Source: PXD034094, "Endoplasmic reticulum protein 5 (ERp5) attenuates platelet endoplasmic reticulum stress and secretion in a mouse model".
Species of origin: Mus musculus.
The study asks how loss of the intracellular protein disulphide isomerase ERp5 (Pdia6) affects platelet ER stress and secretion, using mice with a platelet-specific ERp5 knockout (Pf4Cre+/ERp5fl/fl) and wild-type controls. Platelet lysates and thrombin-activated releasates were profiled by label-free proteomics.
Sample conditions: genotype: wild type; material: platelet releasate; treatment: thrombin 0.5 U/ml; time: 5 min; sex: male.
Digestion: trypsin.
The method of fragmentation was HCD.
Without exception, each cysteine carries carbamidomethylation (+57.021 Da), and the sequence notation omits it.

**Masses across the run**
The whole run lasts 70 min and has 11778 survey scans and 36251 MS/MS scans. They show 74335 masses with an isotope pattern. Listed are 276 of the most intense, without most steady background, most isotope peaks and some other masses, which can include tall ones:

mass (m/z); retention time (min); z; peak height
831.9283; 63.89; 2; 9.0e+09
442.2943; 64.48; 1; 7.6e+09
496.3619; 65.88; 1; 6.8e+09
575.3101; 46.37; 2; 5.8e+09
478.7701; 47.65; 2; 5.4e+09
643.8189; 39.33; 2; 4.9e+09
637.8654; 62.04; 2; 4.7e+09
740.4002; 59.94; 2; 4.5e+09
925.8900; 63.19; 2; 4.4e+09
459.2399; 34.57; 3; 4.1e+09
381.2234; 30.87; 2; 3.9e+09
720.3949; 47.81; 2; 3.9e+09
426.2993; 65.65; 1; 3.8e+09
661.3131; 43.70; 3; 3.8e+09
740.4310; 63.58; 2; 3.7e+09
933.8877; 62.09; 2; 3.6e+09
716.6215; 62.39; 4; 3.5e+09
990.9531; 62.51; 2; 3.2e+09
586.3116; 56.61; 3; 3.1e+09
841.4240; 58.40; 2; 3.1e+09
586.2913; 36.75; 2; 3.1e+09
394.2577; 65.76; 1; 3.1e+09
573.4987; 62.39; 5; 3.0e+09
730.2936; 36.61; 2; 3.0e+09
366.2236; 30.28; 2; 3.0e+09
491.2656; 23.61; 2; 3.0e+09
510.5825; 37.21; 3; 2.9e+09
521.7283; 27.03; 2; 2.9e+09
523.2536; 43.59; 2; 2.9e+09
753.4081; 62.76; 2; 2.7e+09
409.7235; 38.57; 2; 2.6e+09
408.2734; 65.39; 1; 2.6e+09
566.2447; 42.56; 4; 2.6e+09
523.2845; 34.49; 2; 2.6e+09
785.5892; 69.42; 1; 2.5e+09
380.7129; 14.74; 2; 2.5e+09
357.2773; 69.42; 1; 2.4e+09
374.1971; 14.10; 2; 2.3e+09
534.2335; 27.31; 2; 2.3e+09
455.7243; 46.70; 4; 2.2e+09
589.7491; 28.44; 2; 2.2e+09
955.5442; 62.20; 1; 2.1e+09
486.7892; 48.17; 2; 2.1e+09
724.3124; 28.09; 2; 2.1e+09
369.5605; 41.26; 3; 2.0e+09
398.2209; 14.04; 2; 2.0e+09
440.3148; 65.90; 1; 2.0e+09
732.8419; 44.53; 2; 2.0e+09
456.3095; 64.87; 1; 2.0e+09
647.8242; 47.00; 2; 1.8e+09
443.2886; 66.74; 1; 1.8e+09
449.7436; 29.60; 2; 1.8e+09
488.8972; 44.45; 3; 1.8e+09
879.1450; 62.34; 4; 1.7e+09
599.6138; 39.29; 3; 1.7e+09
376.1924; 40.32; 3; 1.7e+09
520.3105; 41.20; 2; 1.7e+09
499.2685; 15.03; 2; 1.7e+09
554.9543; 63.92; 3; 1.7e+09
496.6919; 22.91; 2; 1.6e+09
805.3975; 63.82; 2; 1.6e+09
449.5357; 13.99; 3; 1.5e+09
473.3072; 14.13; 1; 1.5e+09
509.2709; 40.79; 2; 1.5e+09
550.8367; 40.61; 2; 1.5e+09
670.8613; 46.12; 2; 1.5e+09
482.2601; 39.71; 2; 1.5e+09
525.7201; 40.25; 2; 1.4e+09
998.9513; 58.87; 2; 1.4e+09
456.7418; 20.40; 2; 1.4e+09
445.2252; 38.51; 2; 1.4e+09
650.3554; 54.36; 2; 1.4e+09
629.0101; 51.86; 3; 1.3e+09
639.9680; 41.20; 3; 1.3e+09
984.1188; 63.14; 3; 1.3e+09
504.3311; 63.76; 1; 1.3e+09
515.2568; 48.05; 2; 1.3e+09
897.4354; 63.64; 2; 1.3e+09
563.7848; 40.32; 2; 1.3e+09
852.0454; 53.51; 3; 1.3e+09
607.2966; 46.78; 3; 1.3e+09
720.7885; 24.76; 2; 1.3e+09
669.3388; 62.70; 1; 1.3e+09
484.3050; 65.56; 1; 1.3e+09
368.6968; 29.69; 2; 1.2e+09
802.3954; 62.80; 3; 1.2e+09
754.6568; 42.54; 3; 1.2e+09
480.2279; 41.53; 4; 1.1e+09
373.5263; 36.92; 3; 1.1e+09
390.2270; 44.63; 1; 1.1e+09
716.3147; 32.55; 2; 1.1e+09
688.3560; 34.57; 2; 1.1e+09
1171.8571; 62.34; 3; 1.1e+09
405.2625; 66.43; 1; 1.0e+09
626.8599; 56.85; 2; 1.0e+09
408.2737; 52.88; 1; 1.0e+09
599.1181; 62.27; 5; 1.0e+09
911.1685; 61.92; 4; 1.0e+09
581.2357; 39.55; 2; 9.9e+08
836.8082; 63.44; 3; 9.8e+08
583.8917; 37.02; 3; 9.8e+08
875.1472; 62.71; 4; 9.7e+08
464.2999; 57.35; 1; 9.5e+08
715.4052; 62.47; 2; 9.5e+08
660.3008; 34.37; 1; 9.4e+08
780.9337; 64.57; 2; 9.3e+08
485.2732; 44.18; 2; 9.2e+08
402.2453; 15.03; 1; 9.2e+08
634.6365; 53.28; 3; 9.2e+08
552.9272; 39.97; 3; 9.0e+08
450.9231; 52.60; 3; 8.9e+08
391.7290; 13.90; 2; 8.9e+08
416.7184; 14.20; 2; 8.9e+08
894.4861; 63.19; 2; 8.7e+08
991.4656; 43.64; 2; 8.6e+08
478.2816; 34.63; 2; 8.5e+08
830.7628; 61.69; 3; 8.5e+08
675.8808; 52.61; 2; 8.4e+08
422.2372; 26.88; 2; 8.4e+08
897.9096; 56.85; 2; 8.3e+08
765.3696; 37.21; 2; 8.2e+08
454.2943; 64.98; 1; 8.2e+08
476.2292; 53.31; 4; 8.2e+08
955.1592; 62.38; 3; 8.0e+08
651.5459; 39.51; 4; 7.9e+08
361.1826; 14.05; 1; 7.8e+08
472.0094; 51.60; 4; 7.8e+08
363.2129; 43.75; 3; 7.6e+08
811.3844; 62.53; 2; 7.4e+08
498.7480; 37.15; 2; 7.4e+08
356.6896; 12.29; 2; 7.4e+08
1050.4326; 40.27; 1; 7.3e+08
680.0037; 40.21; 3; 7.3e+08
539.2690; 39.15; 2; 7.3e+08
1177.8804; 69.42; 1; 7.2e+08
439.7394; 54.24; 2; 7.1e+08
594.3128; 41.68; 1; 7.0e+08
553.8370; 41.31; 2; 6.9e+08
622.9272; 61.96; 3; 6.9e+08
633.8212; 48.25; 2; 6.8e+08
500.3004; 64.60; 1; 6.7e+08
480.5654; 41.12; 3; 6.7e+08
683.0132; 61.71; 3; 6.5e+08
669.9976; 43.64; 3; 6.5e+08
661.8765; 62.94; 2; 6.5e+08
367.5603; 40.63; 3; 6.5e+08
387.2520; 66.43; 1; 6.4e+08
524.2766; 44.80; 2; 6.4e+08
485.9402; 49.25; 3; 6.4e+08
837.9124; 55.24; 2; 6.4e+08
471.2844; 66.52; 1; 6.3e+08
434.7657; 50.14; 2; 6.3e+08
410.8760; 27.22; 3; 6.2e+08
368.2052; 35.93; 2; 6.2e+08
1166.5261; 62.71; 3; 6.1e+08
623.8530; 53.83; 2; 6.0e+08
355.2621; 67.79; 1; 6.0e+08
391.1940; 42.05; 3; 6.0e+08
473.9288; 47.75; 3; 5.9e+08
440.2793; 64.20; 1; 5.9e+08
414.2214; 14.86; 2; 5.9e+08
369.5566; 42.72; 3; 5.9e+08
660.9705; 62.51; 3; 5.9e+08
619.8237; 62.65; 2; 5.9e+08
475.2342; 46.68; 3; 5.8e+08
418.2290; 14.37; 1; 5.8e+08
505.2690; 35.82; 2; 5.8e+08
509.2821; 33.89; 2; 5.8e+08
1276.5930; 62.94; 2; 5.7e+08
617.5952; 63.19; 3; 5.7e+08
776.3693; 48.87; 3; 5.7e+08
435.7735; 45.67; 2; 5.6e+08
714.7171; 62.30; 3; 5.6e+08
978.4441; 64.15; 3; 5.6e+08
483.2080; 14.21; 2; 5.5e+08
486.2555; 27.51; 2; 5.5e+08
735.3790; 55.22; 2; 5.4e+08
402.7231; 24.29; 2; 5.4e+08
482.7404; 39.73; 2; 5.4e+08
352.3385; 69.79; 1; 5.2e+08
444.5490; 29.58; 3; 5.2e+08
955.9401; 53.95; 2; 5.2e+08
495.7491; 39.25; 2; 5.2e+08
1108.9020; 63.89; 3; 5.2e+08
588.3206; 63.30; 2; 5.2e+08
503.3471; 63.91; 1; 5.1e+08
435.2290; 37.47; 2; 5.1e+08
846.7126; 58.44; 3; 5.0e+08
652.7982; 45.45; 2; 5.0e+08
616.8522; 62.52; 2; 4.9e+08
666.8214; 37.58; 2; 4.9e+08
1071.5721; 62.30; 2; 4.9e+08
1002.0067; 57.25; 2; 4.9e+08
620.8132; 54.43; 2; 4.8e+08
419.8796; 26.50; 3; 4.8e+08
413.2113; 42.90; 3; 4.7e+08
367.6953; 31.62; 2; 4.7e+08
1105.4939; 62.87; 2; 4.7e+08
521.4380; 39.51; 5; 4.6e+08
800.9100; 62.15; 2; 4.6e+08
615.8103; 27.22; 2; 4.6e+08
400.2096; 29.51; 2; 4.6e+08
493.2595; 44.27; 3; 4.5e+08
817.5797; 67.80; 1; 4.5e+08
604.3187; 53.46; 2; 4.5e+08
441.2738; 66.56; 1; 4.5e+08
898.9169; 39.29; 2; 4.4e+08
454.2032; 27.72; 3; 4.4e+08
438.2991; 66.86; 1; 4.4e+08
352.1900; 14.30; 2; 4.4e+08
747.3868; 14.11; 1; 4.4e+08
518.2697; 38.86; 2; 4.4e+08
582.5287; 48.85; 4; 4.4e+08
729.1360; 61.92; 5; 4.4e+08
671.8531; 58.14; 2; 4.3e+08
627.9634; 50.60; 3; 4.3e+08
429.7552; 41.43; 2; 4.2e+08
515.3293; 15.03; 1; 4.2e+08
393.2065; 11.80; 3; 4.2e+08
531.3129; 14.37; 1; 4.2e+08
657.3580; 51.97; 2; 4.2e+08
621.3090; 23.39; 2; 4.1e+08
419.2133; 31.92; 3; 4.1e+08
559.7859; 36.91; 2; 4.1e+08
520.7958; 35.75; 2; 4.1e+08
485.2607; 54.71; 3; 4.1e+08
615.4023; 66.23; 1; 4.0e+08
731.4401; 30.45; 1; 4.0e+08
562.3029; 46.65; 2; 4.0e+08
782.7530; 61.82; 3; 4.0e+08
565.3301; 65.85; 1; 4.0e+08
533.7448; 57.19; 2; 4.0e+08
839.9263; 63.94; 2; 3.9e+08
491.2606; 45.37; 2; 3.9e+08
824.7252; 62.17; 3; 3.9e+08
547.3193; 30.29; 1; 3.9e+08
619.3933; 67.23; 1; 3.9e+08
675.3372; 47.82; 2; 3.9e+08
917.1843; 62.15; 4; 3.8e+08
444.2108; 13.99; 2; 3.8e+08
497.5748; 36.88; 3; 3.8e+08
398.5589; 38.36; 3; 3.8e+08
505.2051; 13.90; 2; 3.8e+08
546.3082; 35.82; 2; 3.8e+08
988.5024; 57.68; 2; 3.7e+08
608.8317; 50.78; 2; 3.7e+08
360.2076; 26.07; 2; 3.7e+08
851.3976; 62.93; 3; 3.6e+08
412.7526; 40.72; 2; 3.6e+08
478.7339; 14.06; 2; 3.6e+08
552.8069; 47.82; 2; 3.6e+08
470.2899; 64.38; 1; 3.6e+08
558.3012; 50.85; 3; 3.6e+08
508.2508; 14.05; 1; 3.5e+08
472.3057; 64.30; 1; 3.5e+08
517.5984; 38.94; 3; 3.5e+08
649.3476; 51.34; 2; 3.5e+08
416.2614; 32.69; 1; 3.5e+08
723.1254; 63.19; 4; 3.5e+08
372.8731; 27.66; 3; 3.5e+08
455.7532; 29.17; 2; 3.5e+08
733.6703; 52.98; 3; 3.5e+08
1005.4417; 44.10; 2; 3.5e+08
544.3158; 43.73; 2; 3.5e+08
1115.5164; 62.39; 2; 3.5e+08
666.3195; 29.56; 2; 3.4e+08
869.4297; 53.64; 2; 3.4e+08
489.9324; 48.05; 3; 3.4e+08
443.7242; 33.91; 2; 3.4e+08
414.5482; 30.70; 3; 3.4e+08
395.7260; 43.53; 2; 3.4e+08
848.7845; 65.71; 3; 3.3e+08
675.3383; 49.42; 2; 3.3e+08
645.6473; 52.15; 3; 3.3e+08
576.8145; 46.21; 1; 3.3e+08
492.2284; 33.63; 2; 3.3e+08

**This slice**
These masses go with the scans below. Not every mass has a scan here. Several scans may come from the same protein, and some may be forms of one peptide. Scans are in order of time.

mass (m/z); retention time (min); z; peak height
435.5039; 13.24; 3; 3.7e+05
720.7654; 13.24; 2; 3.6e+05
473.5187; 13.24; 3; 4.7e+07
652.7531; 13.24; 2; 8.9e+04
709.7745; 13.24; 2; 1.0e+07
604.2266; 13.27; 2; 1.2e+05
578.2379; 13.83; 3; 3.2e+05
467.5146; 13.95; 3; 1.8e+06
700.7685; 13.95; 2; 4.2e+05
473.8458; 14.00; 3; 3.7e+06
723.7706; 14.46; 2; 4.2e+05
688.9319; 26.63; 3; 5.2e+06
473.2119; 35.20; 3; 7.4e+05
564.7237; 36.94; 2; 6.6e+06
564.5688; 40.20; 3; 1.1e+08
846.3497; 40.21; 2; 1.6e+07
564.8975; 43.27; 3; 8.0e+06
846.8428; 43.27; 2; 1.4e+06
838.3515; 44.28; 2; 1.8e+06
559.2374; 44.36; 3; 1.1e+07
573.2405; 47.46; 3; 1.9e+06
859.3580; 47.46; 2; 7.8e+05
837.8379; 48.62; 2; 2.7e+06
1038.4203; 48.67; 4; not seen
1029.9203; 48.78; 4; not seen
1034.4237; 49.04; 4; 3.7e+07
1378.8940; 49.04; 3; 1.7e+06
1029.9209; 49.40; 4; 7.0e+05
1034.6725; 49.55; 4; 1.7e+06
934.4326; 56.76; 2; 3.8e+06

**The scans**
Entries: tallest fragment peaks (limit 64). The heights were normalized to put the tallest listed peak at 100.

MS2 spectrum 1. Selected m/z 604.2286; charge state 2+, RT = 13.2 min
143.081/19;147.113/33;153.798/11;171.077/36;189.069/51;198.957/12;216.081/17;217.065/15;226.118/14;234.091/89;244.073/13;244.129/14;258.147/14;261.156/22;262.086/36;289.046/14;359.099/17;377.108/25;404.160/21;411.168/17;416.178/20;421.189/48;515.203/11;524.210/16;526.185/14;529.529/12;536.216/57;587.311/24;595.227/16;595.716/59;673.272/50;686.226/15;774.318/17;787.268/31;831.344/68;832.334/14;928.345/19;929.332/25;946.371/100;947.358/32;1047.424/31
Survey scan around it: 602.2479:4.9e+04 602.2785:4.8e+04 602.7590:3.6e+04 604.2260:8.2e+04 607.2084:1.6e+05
Assigned peaks:
147.113 y1
261.156 y2
421.189 y3
536.216 y4
673.272 y5
774.318 y6
831.344 y7
416.178 y7(2+)
946.371 y8
1047.424 y9
524.210 y9(2+)
262.086 b2
377.108 b3
787.268 b7
244.129 y2-NH3
404.160 y3-NH3
928.345 y8-H2O
929.332 y8-NH3
515.203 y9-H2O(2+)
244.073 b2-H2O
359.099 b3-H2O
234.091 a2
595.227 parent-H2O(2+)
595.716 parent-NH3(2+)
First choice: CTDGTHDCNK
How sure: near certain, 99%

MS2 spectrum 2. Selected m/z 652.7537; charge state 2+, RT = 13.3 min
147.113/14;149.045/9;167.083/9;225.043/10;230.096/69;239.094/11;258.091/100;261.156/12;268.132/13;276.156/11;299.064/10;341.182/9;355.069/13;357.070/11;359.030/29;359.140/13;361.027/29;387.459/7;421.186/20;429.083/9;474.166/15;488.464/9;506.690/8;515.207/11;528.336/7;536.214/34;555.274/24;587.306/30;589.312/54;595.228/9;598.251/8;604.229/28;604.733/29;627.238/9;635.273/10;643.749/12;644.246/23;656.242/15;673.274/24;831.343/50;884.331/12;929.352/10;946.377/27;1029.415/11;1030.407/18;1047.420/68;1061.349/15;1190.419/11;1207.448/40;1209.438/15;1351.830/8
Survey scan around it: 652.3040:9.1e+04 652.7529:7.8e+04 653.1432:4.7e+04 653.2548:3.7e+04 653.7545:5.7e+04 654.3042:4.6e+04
Against scan 1, the neutral mass is about 97.05 Da heavier. The two peak together, so the shorter may have broken off the longer in the ion source. The peaks in common include scan 1's y1, y2, y3, y4, y5, y7, y8 and y9. Shifted by that mass: that scan's b2 to 359.140 (b3 here), b3 to 474.166 (b4 here), b7 to 884.331 (b8 here).
Assigned peaks:
147.113 y1
261.156 y2
421.186 y3
536.214 y4
673.274 y5
831.343 y7
946.377 y8
1047.420 y9
1207.448 y10
604.229 y10(2+)
258.091 b2
359.140 b3
474.166 b4
884.331 b8
656.242 y5-NH3
929.352 y8-NH3
1029.415 y9-H2O
515.207 y9-H2O(2+)
1190.419 y10-NH3
595.228 y10-H2O(2+)
230.096 a2
643.749 parent-H2O(2+)
644.246 parent-NH3(2+)
604.733 y10(2+) iso1
First choice: PCTDGTHDCNK
How sure: near certain, 99%

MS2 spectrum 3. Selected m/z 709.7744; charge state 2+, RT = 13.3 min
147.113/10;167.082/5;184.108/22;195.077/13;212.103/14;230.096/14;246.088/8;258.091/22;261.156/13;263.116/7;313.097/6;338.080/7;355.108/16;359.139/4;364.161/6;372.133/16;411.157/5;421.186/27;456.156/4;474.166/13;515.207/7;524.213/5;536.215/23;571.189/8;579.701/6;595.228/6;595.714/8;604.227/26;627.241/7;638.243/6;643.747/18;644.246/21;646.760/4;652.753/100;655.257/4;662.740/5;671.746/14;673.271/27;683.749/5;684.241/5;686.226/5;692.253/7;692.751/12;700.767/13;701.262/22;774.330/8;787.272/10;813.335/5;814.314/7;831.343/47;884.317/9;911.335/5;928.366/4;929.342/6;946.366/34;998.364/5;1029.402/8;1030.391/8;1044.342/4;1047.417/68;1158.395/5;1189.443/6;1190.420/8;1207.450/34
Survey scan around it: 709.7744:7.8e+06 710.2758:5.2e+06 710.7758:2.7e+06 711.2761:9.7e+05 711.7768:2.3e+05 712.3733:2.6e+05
Against scan 2, this peptide measures about 114.04 Da heavier. The two peak together, so the shorter may have broken off the longer in the ion source. The peaks in common include that scan's y3, y4, y5, y7, y8, y9, y10 and y10(2+). Shifted by that mass: scan 2's b2 to 372.133 (b3 here), b8 to 998.364 (b9 here).
Assigned peaks:
147.113 y1
261.156 y2
421.186 y3
536.215 y4
673.271 y5
831.343 y7
946.366 y8
1047.417 y9
524.213 y9(2+)
1207.450 y10
604.227 y10(2+)
652.753 y11(2+)
212.103 b2
372.133 b3
998.364 b9
1158.395 b10
579.701 b10(2+)
655.257 y5-H2O
813.335 y7-H2O
814.314 y7-NH3
928.366 y8-H2O
929.342 y8-NH3
1029.402 y9-H2O
1030.391 y9-NH3
515.207 y9-H2O(2+)
1189.443 y10-H2O
1190.420 y10-NH3
595.228 y10-H2O(2+)
595.714 y10-NH3(2+)
643.747 y11-H2O(2+)
644.246 y11-NH3(2+)
195.077 b2-NH3
355.108 b3-NH3
456.156 b4-NH3
184.108 a2
700.767 parent-H2O(2+)
701.262 parent-NH3(2+)
230.096 internal PC-CO
258.091 internal PC
359.139 internal PCT
474.166 internal PCTD
First choice: NPCTDGTHDCNK
How sure: near certain, 99%

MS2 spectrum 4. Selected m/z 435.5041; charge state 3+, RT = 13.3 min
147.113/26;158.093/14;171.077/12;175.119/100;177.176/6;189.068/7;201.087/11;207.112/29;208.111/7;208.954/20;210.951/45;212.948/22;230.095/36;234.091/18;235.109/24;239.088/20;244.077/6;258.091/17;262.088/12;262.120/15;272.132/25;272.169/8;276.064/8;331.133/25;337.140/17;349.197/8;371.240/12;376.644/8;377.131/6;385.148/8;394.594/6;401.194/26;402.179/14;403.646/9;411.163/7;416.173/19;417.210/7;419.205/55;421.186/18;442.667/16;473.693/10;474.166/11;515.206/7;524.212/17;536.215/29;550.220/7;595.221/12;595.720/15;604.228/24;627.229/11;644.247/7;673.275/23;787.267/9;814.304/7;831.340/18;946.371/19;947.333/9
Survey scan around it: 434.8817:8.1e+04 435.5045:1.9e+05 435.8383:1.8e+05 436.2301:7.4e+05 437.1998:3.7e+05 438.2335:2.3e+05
The same neutral mass as scan 2, at another charge and at about the same time. The peaks in common include scan 2's b4, y1, y3, y4, y5, y7, y8 and y10(2+).
Assigned peaks:
147.113 y1
421.186 y3
536.215 y4
673.275 y5
337.140 y5(2+)
831.340 y7
416.173 y7(2+)
946.371 y8
473.693 y8(2+)
524.212 y9(2+)
604.228 y10(2+)
258.091 b2
474.166 b4
385.148 b7(2+)
442.667 b8(2+)
515.206 y9-H2O(2+)
595.221 y10-H2O(2+)
595.720 y10-NH3(2+)
230.095 a2
411.163 internal DGTH
First choice: PCTDGTHDCNK
How sure: near certain, 99%

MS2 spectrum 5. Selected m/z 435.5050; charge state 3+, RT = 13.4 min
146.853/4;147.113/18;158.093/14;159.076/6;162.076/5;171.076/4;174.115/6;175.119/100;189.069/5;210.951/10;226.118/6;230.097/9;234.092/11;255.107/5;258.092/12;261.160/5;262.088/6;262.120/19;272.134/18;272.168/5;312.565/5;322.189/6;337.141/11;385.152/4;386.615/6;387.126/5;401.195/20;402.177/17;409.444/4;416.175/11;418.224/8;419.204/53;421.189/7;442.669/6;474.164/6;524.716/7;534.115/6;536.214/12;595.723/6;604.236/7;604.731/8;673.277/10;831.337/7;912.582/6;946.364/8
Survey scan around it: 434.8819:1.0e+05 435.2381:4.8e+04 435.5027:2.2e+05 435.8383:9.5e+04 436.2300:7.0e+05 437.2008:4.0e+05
Same neutral mass as scan 2, in a different charge state and at about the same time. Recurring here: that scan's y1, y2, y3, y4, y5, y7, y8 and y10(2+).
Assigned peaks:
147.113 y1
261.160 y2
421.189 y3
536.214 y4
673.277 y5
337.141 y5(2+)
831.337 y7
416.175 y7(2+)
946.364 y8
604.236 y10(2+)
258.092 b2
474.164 b4
385.152 b7(2+)
442.669 b8(2+)
595.723 y10-NH3(2+)
230.097 a2
First choice: PCTDGTHDCNK
How sure: near certain, 99%

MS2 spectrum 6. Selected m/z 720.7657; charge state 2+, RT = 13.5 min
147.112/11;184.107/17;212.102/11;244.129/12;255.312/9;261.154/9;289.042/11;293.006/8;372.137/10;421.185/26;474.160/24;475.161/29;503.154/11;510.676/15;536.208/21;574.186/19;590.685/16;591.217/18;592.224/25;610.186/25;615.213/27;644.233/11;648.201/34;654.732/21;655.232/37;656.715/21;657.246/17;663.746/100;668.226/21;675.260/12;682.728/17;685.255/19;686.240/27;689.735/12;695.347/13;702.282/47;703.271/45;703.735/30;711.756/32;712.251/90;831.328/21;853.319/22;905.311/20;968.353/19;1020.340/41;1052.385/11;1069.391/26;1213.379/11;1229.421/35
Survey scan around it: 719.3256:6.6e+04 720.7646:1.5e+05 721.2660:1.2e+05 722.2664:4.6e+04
Against scan 3, the neutral mass is about 21.98 Da heavier. Recurring here: scan 3's b2, b3, y1, y2, y3, y4 and y7. Shifted by that mass, divided by the ion's charge: scan 3's b9 to 1020.340, b10(2+) to 590.685, y8 to 968.353, y9 to 1069.391, y10 to 1229.421.
Assigned peaks:
147.112 y1
261.154 y2
421.185 y3
536.208 y4
831.328 y7
968.353 y8
1069.391 y9
1229.421 y10
615.213 y10(2+)
663.746 y11(2+)
212.102 b2
372.137 b3
610.186 b5
905.311 b8
1020.340 b9
510.676 b9(2+)
590.685 b10(2+)
244.129 y2-NH3
654.732 y11-H2O(2+)
655.232 y11-NH3(2+)
184.107 a2
711.756 parent-H2O(2+)
712.251 parent-NH3(2+)
First choice: NPCTDGTHDCNK with a sodium ion in place of a proton (+21.982 Da) (unlocalised)
How sure: very likely, 90%

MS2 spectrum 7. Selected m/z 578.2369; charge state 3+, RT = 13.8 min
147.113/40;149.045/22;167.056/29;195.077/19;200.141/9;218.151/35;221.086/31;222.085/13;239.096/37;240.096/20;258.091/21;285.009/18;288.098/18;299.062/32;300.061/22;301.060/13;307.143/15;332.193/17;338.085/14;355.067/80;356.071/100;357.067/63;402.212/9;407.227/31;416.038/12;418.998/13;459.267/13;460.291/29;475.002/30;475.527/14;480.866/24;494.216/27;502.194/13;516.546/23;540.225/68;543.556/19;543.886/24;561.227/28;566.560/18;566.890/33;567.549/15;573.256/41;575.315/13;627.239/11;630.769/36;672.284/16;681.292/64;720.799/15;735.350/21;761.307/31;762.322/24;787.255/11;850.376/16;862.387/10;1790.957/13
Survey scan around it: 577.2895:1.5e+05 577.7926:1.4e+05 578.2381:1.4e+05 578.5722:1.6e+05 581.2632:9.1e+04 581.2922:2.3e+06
Compared with scan 3, this peptide measures about 314.15 Da heavier. Shared peaks include scan 3's y1. Moved by the same mass, divided by the ion's charge: scan 3's y2 to 575.315 (y5 here), y3 to 735.350 (y6 here), y4 to 850.376 (y7 here), y9(2+) to 681.292 (y12(2+) here), y10(2+) to 761.307 (y13(2+) here).
Assigned peaks:
147.113 y1
218.151 y2
332.193 y3
460.291 y4
575.315 y5
735.350 y6
850.376 y7
494.216 y8(2+)
573.256 y10(2+)
630.769 y11(2+)
681.292 y12(2+)
761.307 y13(2+)
540.225 y14(3+)
200.141 y2-H2O
672.284 y12-H2O(2+)
195.077 b2-NH3
First choice: NPCTDGTHDCN(deam)KNAK
How sure: near certain, 98%

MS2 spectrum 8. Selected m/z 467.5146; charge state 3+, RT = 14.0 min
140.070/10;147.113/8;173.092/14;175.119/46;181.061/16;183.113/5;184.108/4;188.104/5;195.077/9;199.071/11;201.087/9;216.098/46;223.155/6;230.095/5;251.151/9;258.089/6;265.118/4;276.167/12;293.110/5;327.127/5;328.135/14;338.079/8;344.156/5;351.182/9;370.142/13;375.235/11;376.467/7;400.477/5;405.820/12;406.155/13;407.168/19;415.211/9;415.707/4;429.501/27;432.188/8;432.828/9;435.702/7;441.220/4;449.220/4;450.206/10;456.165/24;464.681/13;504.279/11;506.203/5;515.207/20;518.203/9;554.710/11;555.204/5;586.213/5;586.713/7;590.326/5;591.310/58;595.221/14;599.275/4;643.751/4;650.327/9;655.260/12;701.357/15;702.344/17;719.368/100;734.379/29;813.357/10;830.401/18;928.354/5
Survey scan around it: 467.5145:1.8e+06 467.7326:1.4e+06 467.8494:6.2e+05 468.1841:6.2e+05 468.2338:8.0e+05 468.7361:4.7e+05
Against scan 3, this peptide measures about 18.01 Da lighter. The peaks in common include scan 3's y1. Moved by the same mass, divided by the ion's charge: scan 3's y4 to 518.203, y5 to 655.260, y8 to 928.354, y9(2+) to 515.207, y10(2+) to 595.221.
Assigned peaks:
147.113 y1
518.203 y4
655.260 y5
328.135 y5(2+)
407.168 y7(2+)
928.354 y8
464.681 y8(2+)
515.207 y9(2+)
595.221 y10(2+)
643.751 y11(2+)
429.501 y11(3+)
370.142 y6-NH3(2+)
456.165 y8-NH3(2+)
506.203 y9-H2O(2+)
586.213 y10-H2O(2+)
586.713 y10-NH3(2+)
195.077 b2-NH3
184.108 a2
First choice: NPCTDGTHD(-h2o)CNK
How sure: very likely, 85%

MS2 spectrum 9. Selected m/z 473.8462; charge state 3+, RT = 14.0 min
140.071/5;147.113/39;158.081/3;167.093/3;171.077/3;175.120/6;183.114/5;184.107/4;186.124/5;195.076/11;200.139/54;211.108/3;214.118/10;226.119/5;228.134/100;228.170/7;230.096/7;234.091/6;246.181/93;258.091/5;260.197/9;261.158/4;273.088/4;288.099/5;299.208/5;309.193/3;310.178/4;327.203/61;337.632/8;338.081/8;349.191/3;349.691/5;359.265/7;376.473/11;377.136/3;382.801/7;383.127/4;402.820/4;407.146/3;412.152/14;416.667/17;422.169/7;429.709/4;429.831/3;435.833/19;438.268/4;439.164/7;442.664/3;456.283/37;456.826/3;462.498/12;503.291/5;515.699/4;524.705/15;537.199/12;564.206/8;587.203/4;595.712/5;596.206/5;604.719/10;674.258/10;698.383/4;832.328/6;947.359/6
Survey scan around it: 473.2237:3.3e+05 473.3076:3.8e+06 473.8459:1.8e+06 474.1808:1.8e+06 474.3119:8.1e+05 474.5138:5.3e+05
Against scan 3, the neutral mass is about 0.98 Da heavier. Shared peaks include that scan's y1. Moved by the same mass: scan 3's y3 to 422.169, y4 to 537.199, y5 to 674.258, y7 to 832.328, y8 to 947.359.
Assigned peaks:
147.113 y1
422.169 y3
537.199 y4
674.258 y5
337.632 y5(2+)
832.328 y7
416.667 y7(2+)
947.359 y8
524.705 y9(2+)
604.719 y10(2+)
435.833 y11(3+)
515.699 y9-H2O(2+)
595.712 y10-H2O(2+)
596.206 y10-NH3(2+)
195.076 b2-NH3
184.107 a2
First choice: NPCTDGTHDCN(deam)K
How sure: near certain, 98%

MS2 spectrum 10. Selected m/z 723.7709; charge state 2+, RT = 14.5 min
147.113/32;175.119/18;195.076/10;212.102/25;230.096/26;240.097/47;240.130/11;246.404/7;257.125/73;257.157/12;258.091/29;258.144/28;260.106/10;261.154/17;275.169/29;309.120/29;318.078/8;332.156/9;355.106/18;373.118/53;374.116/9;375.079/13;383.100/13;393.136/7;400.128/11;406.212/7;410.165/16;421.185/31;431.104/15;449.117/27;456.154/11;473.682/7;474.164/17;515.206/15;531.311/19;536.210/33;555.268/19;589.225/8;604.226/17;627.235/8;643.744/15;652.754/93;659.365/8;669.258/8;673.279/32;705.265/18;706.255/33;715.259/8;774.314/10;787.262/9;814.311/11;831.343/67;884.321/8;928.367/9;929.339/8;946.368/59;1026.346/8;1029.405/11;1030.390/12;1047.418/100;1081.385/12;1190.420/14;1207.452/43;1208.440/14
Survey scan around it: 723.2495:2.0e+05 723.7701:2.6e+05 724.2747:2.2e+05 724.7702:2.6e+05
Relative to scan 3, this peptide measures about 27.99 Da heavier. Recurring here: that scan's y4, y5, y7, y8, y9, y10, y10(2+) and y11(2+). Moved by the same mass: that scan's b2 to 240.097, b3 to 400.128, b9 to 1026.346.
Assigned peaks:
147.113 y1
261.154 y2
421.185 y3
536.210 y4
673.279 y5
774.314 y6
831.343 y7
946.368 y8
473.682 y8(2+)
1047.418 y9
1207.452 y10
604.226 y10(2+)
652.754 y11(2+)
240.097 b2
400.128 b3
1026.346 b9
814.311 y7-NH3
928.367 y8-H2O
929.339 y8-NH3
1029.405 y9-H2O
1030.390 y9-NH3
515.206 y9-H2O(2+)
1190.420 y10-NH3
643.744 y11-H2O(2+)
383.100 b3-NH3
212.102 a2
715.259 parent-NH3(2+)
230.096 internal PC-CO
258.091 internal PC
474.164 internal PCTD
First choice: (fo)-NPCTDGTHDCNK
How sure: likely, 70%

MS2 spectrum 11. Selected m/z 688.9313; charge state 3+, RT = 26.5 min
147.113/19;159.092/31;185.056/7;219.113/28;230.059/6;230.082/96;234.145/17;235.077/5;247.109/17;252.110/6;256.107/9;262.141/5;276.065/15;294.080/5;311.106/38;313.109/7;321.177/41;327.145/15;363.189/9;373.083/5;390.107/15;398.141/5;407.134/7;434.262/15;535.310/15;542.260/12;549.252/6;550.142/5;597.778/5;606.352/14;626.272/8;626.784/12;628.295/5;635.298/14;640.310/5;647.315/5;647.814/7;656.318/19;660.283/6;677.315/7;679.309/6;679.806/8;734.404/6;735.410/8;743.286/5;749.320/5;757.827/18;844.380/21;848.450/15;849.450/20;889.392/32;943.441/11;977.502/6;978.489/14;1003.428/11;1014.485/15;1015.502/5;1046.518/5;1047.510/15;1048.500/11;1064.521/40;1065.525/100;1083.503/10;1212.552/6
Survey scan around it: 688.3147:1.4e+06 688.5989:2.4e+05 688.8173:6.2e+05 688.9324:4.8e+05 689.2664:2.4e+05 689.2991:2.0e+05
Assigned peaks:
147.113 y1
262.141 y2
363.189 y3
549.252 y5
677.315 y6
889.392 y8
1003.428 y9
757.827 y13(2+)
276.065 b2
390.107 b3
550.142 b4
660.283 y6-NH3
749.320 y13-NH3(2+)
373.083 b3-NH3
First choice: CDNCPYNHNPDQADTDK via the M+1 peak
How sure: near certain, 99%

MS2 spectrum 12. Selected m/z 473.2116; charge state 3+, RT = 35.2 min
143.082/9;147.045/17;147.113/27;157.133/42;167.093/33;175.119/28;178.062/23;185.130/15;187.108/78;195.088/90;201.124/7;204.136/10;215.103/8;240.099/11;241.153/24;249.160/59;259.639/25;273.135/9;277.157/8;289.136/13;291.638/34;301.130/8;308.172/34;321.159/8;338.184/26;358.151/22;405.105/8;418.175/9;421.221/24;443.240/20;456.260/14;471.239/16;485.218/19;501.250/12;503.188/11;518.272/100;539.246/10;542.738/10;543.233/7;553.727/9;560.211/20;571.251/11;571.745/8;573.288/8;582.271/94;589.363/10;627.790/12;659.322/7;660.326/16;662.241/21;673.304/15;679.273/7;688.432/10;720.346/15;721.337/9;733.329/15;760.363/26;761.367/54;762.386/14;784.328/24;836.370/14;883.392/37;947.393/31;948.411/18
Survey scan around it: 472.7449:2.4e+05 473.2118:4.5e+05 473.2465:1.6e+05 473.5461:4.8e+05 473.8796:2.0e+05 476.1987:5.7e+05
Assigned peaks:
175.119 y1
338.184 y2
485.218 y3
582.271 y4
291.638 y4(2+)
784.328 y6
947.393 y7
542.738 y8(2+)
571.251 y9(2+)
627.790 y10(2+)
277.157 b2
471.239 b4
721.337 b6
836.370 b7
321.159 y2-NH3
421.221 y3-CH4SO
518.272 y4-CH4SO
259.639 y4-CH4SO(2+)
539.246 y9-CH4SO(2+)
249.160 a2
443.240 a4
308.172 internal LGH
358.151 internal GHY
503.188 internal HYSD
First choice: YLGHYSDPM(ox)YR
How sure: very likely, 95%

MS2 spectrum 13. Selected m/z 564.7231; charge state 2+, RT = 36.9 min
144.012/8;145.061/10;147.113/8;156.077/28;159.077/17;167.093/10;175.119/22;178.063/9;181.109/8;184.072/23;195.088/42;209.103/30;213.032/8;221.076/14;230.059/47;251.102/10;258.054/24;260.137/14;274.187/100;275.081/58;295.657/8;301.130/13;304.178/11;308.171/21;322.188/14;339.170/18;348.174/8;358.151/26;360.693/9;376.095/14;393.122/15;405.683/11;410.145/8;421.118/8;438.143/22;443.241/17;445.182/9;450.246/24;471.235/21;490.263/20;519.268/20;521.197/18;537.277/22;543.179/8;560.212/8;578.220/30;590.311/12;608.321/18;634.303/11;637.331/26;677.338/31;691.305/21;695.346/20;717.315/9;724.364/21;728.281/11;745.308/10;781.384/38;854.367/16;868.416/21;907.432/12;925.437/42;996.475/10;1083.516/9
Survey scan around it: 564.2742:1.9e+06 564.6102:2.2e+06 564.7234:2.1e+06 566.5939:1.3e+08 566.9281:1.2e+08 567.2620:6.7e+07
Assigned peaks:
221.076 y2
521.197 y4
578.220 y5
691.305 y6
854.367 y7
275.081 b2
438.143 b3
745.308 b6
560.212 y5-H2O
258.054 b2-NH3
421.118 b3-NH3
728.281 b6-NH3
410.145 a3
717.315 a6
308.171 internal LGH
358.151 internal GHY
445.182 internal GHYS
471.235 internal YLGH
First choice: CNYLGHYSD
How sure: near certain, 99%

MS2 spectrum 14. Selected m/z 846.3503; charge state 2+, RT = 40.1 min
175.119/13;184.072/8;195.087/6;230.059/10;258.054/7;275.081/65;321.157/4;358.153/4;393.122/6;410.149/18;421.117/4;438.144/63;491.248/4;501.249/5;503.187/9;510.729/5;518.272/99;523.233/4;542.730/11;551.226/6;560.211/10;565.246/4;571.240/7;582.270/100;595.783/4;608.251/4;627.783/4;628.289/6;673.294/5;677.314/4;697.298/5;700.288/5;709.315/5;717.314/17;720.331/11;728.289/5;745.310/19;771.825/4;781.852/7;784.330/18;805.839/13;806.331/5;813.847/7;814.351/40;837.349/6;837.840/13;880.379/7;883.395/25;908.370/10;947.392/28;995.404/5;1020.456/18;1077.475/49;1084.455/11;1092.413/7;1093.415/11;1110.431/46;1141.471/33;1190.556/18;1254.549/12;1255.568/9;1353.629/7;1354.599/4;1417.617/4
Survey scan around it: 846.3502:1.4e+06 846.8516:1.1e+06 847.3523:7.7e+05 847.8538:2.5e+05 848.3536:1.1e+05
Relative to scan 12, the neutral mass is about 274.07 Da heavier. Recurring here: that scan's y1, y4, y6, y7, y8(2+), y9(2+) and y10(2+). Shifted by that mass: that scan's b2 to 551.226 (b4 here), b4 to 745.310 (b6 here), b6 to 995.404 (b8 here), b7 to 1110.431 (b9 here).
Assigned peaks:
175.119 y1
582.270 y4
697.298 y5
784.330 y6
947.392 y7
1084.455 y8
542.730 y8(2+)
1141.471 y9
571.240 y9(2+)
1254.549 y10
627.783 y10(2+)
1417.617 y11
709.315 y11(2+)
275.081 b2
438.144 b3
551.226 b4
608.251 b5
745.310 b6
908.370 b7
995.404 b8
1110.431 b9
321.157 y2-NH3
518.272 y4-CH4SO
565.246 y4-NH3
720.331 y6-CH4SO
883.395 y7-CH4SO
1020.456 y8-CH4SO
510.729 y8-CH4SO(2+)
1077.475 y9-CH4SO
1190.556 y10-CH4SO
595.783 y10-CH4SO(2+)
1353.629 y11-CH4SO
677.314 y11-CH4SO(2+)
258.054 b2-NH3
421.117 b3-NH3
728.289 b6-NH3
1092.413 b9-H2O
410.149 a3
523.233 a4
717.314 a6
880.379 a7
814.351 parent-CH4SO(2+)
837.349 parent-H2O(2+)
837.840 parent-NH3(2+)
195.087 internal GH
358.153 internal GHY
503.187 internal HYSD
628.289 y10(2+) iso1
First choice: CNYLGHYSDPM(ox)YR
How sure: near certain, 99%

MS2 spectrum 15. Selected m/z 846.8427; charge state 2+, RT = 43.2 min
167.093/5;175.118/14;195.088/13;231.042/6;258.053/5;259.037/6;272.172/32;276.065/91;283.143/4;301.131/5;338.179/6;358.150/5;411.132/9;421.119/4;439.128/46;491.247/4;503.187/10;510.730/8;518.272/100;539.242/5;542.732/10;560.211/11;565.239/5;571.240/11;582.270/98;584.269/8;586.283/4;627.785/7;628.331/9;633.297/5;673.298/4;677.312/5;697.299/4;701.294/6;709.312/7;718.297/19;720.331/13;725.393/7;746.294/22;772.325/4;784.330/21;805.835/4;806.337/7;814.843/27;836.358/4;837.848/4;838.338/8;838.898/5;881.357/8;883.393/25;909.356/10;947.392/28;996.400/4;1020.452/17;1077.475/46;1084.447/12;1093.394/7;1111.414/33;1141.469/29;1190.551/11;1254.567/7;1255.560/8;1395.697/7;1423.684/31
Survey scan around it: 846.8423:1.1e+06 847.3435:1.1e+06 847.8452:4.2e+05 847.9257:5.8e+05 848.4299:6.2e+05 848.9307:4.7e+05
Relative to scan 14, this peptide measures about 0.98 Da heavier. Shared peaks include that scan's y7, y8, y8(2+), y9, y9(2+), y10, y10(2+) and y11(2+). Moved by the same mass: scan 14's b2 to 276.065, b3 to 439.128, b6 to 746.294, b7 to 909.356, b8 to 996.400.
Assigned peaks:
175.118 y1
338.179 y2
582.270 y4
697.299 y5
784.330 y6
947.392 y7
1084.447 y8
542.732 y8(2+)
1141.469 y9
571.240 y9(2+)
1254.567 y10
627.785 y10(2+)
709.312 y11(2+)
276.065 b2
439.128 b3
746.294 b6
909.356 b7
996.400 b8
1111.414 b9
518.272 y4-CH4SO
565.239 y4-NH3
633.297 y5-CH4SO
720.331 y6-CH4SO
883.393 y7-CH4SO
1020.452 y8-CH4SO
510.730 y8-CH4SO(2+)
1077.475 y9-CH4SO
539.242 y9-CH4SO(2+)
1190.551 y10-CH4SO
677.312 y11-CH4SO(2+)
258.053 b2-H2O
259.037 b2-NH3
421.119 b3-H2O
1093.394 b9-H2O
411.132 a3
718.297 a6
881.357 a7
814.843 parent-CH4SO(2+)
837.848 parent-H2O(2+)
838.338 parent-NH3(2+)
167.093 internal GH-CO
195.088 internal GH
301.131 internal HY
358.150 internal GHY
503.187 internal HYSD
1255.560 y10 iso1
First choice: CN(deam)YLGHYSDPM(ox)YR
How sure: very likely, 90%
Close rivals: CN(deam)YLGHYSDP(ox)MYR, long shot, 10%
Positional isomers that this scan does not fully resolve.

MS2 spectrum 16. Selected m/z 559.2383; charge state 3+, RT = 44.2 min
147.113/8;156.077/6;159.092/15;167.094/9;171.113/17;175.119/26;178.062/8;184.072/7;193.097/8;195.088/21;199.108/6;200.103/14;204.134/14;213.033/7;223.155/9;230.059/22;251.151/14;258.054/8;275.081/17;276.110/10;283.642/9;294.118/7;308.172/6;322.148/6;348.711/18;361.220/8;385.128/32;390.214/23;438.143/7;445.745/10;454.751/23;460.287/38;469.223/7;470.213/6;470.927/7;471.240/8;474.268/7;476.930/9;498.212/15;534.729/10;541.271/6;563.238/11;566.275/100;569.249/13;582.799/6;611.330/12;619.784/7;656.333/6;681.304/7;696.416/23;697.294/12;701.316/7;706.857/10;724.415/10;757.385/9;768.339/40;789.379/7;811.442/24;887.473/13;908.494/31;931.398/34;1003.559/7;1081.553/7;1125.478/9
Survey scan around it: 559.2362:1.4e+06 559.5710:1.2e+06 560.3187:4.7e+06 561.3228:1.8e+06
Relative to scan 14, this peptide measures about 15.99 Da lighter. The peaks in common include scan 14's b2, b3 and y1. Moved by the same mass, divided by the ion's charge: scan 14's y4 to 566.275, y5 to 681.304, y6 to 768.339, y7 to 931.398, y8(2+) to 534.729.
Assigned peaks:
175.119 y1
469.223 y3
566.275 y4
283.642 y4(2+)
681.304 y5
768.339 y6
931.398 y7
534.729 y8(2+)
1125.478 y9
563.238 y9(2+)
619.784 y10(2+)
701.316 y11(2+)
275.081 b2
438.143 b3
258.054 b2-NH3
308.172 internal LGH
First choice: CNYLGHYSDPMYR
How sure: near certain, 99%

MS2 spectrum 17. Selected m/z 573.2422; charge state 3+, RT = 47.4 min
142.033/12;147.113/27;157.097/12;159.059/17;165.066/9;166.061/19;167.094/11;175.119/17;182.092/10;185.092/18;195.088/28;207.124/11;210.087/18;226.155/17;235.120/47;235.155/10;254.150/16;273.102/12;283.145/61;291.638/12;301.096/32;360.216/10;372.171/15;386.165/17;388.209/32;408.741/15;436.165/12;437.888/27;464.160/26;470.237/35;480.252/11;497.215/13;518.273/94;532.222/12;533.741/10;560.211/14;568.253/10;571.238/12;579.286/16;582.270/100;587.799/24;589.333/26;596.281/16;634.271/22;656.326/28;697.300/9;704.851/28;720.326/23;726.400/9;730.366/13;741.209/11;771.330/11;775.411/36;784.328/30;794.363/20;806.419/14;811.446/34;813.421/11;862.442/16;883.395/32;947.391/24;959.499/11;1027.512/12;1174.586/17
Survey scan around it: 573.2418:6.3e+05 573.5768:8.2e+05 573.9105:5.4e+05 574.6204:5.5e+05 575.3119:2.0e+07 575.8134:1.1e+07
Relative to scan 14, this peptide measures about 26.02 Da heavier. Shared peaks include scan 14's y1, y4, y5, y6, y7 and y9(2+). Moved by the same mass: scan 14's b2 to 301.096, b3 to 464.160, b5 to 634.271, b6 to 771.330.
Assigned peaks:
175.119 y1
582.270 y4
291.638 y4(2+)
697.300 y5
784.328 y6
947.391 y7
571.238 y9(2+)
301.096 b2
464.160 b3
634.271 b5
771.330 b6
386.165 b6(2+)
518.273 y4-CH4SO
720.326 y6-CH4SO
883.395 y7-CH4SO
560.211 b4-NH3
159.059 a1
273.102 a2
436.165 a3
First choice: (+26)-CNYLGHYSDPM(ox)YR
How sure: very likely, 85%

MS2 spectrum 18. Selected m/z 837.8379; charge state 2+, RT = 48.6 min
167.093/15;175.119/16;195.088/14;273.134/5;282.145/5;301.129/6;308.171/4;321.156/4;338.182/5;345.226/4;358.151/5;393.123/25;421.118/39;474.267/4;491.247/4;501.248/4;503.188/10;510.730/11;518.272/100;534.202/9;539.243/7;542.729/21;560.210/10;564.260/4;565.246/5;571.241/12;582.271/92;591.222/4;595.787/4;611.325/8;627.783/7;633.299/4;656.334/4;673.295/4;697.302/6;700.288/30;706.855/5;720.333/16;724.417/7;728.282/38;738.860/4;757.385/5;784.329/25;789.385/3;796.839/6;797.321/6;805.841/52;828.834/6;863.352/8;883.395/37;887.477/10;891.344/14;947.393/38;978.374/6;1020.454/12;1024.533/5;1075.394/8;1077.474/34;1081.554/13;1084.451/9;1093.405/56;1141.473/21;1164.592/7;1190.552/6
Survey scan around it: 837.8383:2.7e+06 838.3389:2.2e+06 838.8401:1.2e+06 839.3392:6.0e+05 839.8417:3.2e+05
Against scan 14, this peptide measures about 17.02 Da lighter. Recurring here: that scan's y5, y6, y7, y8, y8(2+), y9, y9(2+) and y10(2+). Shifted by that mass: scan 14's b3 to 421.118, b4 to 534.202, b5 to 591.222, b6 to 728.282, b7 to 891.344.
Assigned peaks:
175.119 y1
338.182 y2
582.271 y4
697.302 y5
784.329 y6
947.393 y7
1084.451 y8
542.729 y8(2+)
1141.473 y9
571.241 y9(2+)
627.783 y10(2+)
421.118 b3
534.202 b4
591.222 b5
728.282 b6
891.344 b7
978.374 b8
1093.405 b9
321.156 y2-NH3
518.272 y4-CH4SO
564.260 y4-H2O
565.246 y4-NH3
633.299 y5-CH4SO
720.333 y6-CH4SO
883.395 y7-CH4SO
1020.454 y8-CH4SO
510.730 y8-CH4SO(2+)
1077.474 y9-CH4SO
539.243 y9-CH4SO(2+)
1190.552 y10-CH4SO
595.787 y10-CH4SO(2+)
1075.394 b9-H2O
393.123 a3
700.288 a6
863.352 a7
805.841 parent-CH4SO(2+)
828.834 parent-H2O(2+)
167.093 internal GH-CO
195.088 internal GH
273.134 internal HY-CO
301.129 internal HY
308.171 internal LGH
358.151 internal GHY
503.188 internal HYSD
First choice: CN(-nh3)YLGHYSDPM(ox)YR
How sure: likely, 65%
Close rivals: CN(-nh3)YLGHYSDP(ox)MYR, long shot, 10%
Positional isomers that this scan does not fully resolve.

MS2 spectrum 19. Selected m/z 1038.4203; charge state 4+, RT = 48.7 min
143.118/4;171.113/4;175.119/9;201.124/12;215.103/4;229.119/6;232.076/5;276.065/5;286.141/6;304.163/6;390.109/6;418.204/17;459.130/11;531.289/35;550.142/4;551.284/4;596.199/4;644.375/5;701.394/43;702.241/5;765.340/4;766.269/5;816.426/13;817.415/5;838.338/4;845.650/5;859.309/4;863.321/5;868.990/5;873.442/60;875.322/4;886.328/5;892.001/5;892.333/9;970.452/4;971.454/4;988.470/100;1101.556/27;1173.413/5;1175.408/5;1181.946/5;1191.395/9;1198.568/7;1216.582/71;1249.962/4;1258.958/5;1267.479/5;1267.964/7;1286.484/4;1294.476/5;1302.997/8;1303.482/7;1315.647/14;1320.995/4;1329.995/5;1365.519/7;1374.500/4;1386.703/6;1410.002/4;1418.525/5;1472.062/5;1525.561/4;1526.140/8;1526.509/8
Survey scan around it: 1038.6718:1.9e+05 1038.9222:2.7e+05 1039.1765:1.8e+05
Assigned peaks:
175.119 y1
304.163 y2
418.204 y3
531.289 y4
644.375 y5
701.394 y6
816.426 y7
873.442 y8
988.470 y9
1101.556 y10
551.284 y10(2+)
1216.582 y11
1315.647 y12
1386.703 y13
276.065 b2
390.109 b3
550.142 b4
1191.395 b9
596.199 b9(2+)
702.241 b11(2+)
766.269 b12(2+)
859.309 b14(2+)
1267.479 b22(2+)
1302.997 b23(2+)
868.990 b23(3+)
1418.525 b25(2+)
1525.561 b27(2+)
970.452 y9-H2O
971.454 y9-NH3
1198.568 y11-H2O
765.340 y14-NH3(2+)
1258.958 b22-NH3(2+)
1294.476 b23-NH3(2+)
1374.500 b24-NH3(2+)
1410.002 b25-NH3(2+)
143.118 internal AV-CO
171.113 internal AV
201.124 internal DI-CO
215.103 internal VD
229.119 internal DI
232.076 internal AC
286.141 internal AVD
First choice: CDNCPYNH(ox)NPDQADTDKNGEGDACAVDIDGDGILNER
How sure: long shot, 35%
Close rivals: CDNCP(ox)YNHNPDQADTDKNGEGDACAVDIDGDGILNER, long shot, 30%; CDNCPYNHNP(ox)DQADTDKNGEGDACAVDIDGDGILNER, long shot, 5%
Positional isomers that this scan does not fully resolve.

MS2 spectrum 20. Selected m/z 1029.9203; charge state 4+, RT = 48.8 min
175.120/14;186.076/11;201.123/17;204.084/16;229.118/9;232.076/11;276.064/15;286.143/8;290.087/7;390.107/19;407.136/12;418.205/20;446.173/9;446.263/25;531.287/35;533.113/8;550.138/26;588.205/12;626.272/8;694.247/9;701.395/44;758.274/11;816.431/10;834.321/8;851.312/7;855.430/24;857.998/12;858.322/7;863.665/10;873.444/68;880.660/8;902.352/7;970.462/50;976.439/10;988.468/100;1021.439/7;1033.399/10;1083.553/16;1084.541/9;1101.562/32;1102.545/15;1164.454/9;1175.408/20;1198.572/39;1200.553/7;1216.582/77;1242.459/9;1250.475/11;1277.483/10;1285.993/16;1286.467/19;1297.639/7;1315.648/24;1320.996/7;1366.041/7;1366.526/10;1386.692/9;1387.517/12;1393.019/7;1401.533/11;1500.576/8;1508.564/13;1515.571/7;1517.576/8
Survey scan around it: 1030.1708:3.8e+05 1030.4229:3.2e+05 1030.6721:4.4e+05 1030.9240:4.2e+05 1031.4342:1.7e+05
Assigned peaks:
175.120 y1
418.205 y3
531.287 y4
701.395 y6
816.431 y7
873.444 y8
988.468 y9
1101.562 y10
1216.582 y11
1315.648 y12
1386.692 y13
276.064 b2
390.107 b3
550.138 b4
1175.408 b9
588.205 b9(2+)
694.247 b11(2+)
758.274 b12(2+)
851.312 b14(2+)
1164.454 b20(2+)
1250.475 b22(2+)
1285.993 b23(2+)
1401.533 b25(2+)
1508.564 b27(2+)
855.430 y8-H2O
970.462 y9-H2O
1083.553 y10-H2O
1084.541 y10-NH3
1198.572 y11-H2O
1297.639 y12-H2O
533.113 b4-NH3
1277.483 b23-NH3(2+)
1393.019 b25-NH3(2+)
201.123 internal DI-CO
229.118 internal DI
232.076 internal AC
286.143 internal AVD
446.173 internal CAVD
626.272 internal PYNHN
First choice: CDNCPYNHNPDQADTD(-h2o)KNGEGDACAVDIDGDGILNER
How sure: long shot, 25%
Close rivals: CDNCPYNHNPDQADT(-h2o)DKNGEGDACAVDIDGDGILNER, long shot, 20%; CDNCPYNHNPDQADTDKNGE(-h2o)GDACAVDIDGDGILNER, long shot, 15%; CDNCPYNHNPDQADTDKNGEGD(-h2o)ACAVDIDGDGILNER, long shot, 15%
Positional isomers that this scan does not fully resolve.

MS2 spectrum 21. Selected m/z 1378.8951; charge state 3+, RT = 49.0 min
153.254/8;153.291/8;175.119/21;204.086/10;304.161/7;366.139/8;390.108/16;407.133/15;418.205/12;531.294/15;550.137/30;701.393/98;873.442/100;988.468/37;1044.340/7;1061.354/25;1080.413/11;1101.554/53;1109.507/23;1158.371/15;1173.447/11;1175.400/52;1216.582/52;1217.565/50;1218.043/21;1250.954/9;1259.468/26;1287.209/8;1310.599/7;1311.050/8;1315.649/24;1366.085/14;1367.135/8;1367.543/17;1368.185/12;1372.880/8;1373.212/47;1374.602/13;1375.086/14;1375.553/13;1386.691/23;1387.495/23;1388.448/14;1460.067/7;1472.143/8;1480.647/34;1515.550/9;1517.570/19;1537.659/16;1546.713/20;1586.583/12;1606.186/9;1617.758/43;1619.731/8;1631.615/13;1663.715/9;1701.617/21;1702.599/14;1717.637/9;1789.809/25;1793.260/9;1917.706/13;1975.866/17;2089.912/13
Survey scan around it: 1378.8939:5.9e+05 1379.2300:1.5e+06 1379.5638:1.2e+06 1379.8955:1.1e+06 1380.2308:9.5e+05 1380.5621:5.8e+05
Assigned peaks:
175.119 y1
304.161 y2
418.205 y3
531.294 y4
701.393 y6
873.442 y8
988.468 y9
1101.554 y10
1216.582 y11
1315.649 y12
1386.691 y13
1546.713 y14
1617.758 y15
1789.809 y17
1975.866 y19
2089.912 y20
1109.507 y21(2+)
1374.602 y26(2+)
1480.647 y28(2+)
1537.659 y29(2+)
1606.186 y30(2+)
1793.260 y33(2+)
1287.209 y35(3+)
390.108 b3
550.137 b4
1061.354 b8
1175.400 b9
1387.495 b11
1515.550 b12
1586.583 b13
1701.617 b14
1917.706 b16
1080.413 b18(2+)
1173.447 b20(2+)
1259.468 b22(2+)
1460.067 b26(2+)
1517.570 b27(2+)
1631.615 b29(2+)
1717.637 b31(2+)
1366.085 y26-NH3(2+)
1472.143 y28-NH3(2+)
1044.340 b8-NH3
1158.371 b9-NH3
1250.954 b22-NH3(2+)
1372.880 parent-H2O(3+)
1373.212 parent-NH3(3+)
First choice: CDNCPYNHNPDQADTDKNGEGDACAVDIDGDGILNER
How sure: near certain, 99%

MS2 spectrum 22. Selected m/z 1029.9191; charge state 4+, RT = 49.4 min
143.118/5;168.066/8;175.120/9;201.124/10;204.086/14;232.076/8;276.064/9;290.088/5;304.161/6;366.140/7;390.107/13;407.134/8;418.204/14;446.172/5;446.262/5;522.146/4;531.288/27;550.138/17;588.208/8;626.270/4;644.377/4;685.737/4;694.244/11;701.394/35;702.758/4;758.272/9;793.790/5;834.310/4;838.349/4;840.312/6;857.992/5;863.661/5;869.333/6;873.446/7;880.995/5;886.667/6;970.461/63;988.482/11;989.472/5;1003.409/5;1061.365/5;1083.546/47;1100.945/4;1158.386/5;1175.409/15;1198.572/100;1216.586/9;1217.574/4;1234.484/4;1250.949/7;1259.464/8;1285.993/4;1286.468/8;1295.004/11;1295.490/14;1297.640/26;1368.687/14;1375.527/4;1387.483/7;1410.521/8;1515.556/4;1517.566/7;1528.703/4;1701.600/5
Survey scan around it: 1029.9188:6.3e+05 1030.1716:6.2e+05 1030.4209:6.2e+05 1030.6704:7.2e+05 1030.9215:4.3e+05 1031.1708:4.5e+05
Against scan 21, this peptide measures about 18.02 Da lighter. Shared peaks include that scan's b22(2+), b27(2+), y1, y2, y3, y4, y6 and y8. Shifted by that mass: scan 21's y9 to 970.461, y10 to 1083.546, y11 to 1198.572, y12 to 1297.640, y13 to 1368.687.
Assigned peaks:
175.120 y1
304.161 y2
418.204 y3
531.288 y4
644.377 y5
701.394 y6
873.446 y8
970.461 y9
1083.546 y10
1198.572 y11
1297.640 y12
1368.687 y13
1528.703 y14
276.064 b2
390.107 b3
550.138 b4
1061.365 b8
1175.409 b9
588.208 b9(2+)
1387.483 b11
694.244 b11(2+)
1515.556 b12
758.272 b12(2+)
793.790 b13(2+)
1701.600 b14
1259.464 b22(2+)
1295.004 b23(2+)
863.661 b23(3+)
1410.521 b25(2+)
1517.566 b27(2+)
1158.386 b9-NH3
685.737 b11-NH3(2+)
1250.949 b22-NH3(2+)
1285.993 b23-H2O(2+)
1286.468 b23-NH3(2+)
522.146 a4
232.076 internal AC
446.172 internal CAVD
626.270 internal PYNHN
First choice: CDNCPYNHNPDQADTDKNGEGDACAVDID(-h2o)GDGILNER
How sure: very likely, 85%

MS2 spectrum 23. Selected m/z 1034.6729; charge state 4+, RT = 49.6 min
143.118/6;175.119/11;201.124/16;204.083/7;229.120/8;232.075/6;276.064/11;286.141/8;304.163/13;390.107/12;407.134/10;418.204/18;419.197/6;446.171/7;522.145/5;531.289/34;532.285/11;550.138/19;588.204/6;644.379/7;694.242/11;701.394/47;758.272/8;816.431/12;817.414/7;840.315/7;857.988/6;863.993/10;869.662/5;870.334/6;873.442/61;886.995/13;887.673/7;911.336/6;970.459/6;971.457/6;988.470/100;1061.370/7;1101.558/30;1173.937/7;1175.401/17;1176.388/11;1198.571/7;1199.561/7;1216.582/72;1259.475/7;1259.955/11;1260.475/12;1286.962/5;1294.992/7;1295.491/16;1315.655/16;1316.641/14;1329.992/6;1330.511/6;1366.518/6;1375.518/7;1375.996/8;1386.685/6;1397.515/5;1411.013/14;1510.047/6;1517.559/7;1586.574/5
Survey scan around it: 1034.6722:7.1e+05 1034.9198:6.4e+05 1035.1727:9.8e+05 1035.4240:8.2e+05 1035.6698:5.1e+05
Against scan 21, this peptide measures about 1.00 Da heavier. Shared peaks include scan 21's y4, y6, y8, y9, y10, y11, y12 and y13. Moved by the same mass, divided by the ion's charge: scan 21's b20(2+) to 1173.937, b22(2+) to 1259.955.
Assigned peaks:
175.119 y1
304.163 y2
418.204 y3
531.289 y4
644.379 y5
701.394 y6
816.431 y7
873.442 y8
988.470 y9
1101.558 y10
1216.582 y11
1315.655 y12
1386.685 y13
276.064 b2
390.107 b3
550.138 b4
1061.370 b8
1175.401 b9
588.204 b9(2+)
694.242 b11(2+)
758.272 b12(2+)
1586.574 b13
1173.937 b20(2+)
1259.955 b22(2+)
840.315 b22(3+)
1295.491 b23(2+)
863.993 b23(3+)
1411.013 b25(2+)
970.459 y9-H2O
971.457 y9-NH3
1198.571 y11-H2O
1199.561 y11-NH3
1286.962 b23-NH3(2+)
522.145 a4
201.124 internal DI-CO
229.120 internal DI
232.075 internal AC
286.141 internal AVD
446.171 internal CAVD
First choice: CDNCPYNHNPDQADTDKN(deam)GEGDACAVDIDGDGILNER
How sure: likely, 75%
Close rivals: CDNCPYNHNPDQADTDKNGEGDACAVDIDGDGILNER via the M+1 peak, long shot, 10%
Deamidation and a 13C precursor both add about 1 Da.

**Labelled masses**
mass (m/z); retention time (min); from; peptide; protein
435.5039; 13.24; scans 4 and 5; PCTDGTHDCNK; Thbs1
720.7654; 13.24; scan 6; NPCTDGTHDCNK plus a sodium ion in place of a proton (+21.982 Da), site not determined; Thbs1
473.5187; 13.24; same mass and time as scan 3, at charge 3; NPCTDGTHDCNK; Thbs1
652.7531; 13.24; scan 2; PCTDGTHDCNK; Thbs1
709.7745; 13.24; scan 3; NPCTDGTHDCNK; Thbs1
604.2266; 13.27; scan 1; CTDGTHDCNK; Thbs1
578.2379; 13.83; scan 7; NPCTDGTHDCN(deam)KNAK; Thbs1
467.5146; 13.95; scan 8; NPCTDGTHD(-h2o)CNK; Thbs1
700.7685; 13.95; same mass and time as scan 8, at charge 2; NPCTDGTHD(-h2o)CNK; Thbs1
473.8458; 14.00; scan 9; NPCTDGTHDCN(deam)K; Thbs1
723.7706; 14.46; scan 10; (fo)-NPCTDGTHDCNK (uncertain); Thbs1, if the peptide is right
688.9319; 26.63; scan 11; CDNCPYNHNPDQADTDK via the M+1 peak; Thbs1
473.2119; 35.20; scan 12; YLGHYSDPM(ox)YR; Thbs1
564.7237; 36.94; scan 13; CNYLGHYSD; Thbs1
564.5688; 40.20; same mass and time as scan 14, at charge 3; CNYLGHYSDPM(ox)YR; Thbs1
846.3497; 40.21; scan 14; CNYLGHYSDPM(ox)YR; Thbs1
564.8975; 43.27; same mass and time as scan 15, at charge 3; CN(deam)YLGHYSDPM(ox)YR (site uncertain); Thbs1
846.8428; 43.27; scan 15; CN(deam)YLGHYSDPM(ox)YR (site uncertain); Thbs1
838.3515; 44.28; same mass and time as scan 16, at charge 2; CNYLGHYSDPMYR; Thbs1
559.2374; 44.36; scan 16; CNYLGHYSDPMYR; Thbs1
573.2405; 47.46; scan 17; (+26)-CNYLGHYSDPM(ox)YR; Thbs1
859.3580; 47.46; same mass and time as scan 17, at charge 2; (+26)-CNYLGHYSDPM(ox)YR; Thbs1
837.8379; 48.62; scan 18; CN(-nh3)YLGHYSDPM(ox)YR (uncertain); Thbs1, if the peptide is right
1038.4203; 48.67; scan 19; CDNCPYNH(ox)NPDQADTDKNGEGDACAVDIDGDGILNER (only a guess); Thbs1, if the peptide is right
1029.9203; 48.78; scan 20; CDNCPYNHNPDQADTD(-h2o)KNGEGDACAVDIDGDGILNER (only a guess); Thbs1, if the peptide is right
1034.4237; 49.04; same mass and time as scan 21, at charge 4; CDNCPYNHNPDQADTDKNGEGDACAVDIDGDGILNER; Thbs1
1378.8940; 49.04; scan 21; CDNCPYNHNPDQADTDKNGEGDACAVDIDGDGILNER; Thbs1
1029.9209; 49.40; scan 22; CDNCPYNHNPDQADTDKNGEGDACAVDID(-h2o)GDGILNER; Thbs1
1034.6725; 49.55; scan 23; CDNCPYNHNPDQADTDKN(deam)GEGDACAVDIDGDGILNER (uncertain); Thbs1
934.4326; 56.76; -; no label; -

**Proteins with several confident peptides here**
- Scans 1, 2, 3, 4, 5, 6, 7, 8, 9, 11, 12, 13, 14, 15, 16, 17, 21, 22 and 23: 9 peptides of Thrombospondin-1 (Thbs1, P35441). These scans cover residues 648-675 and 774-810 of its 1170 residues. Scans 10, 18, 19 and 20 may belong here too.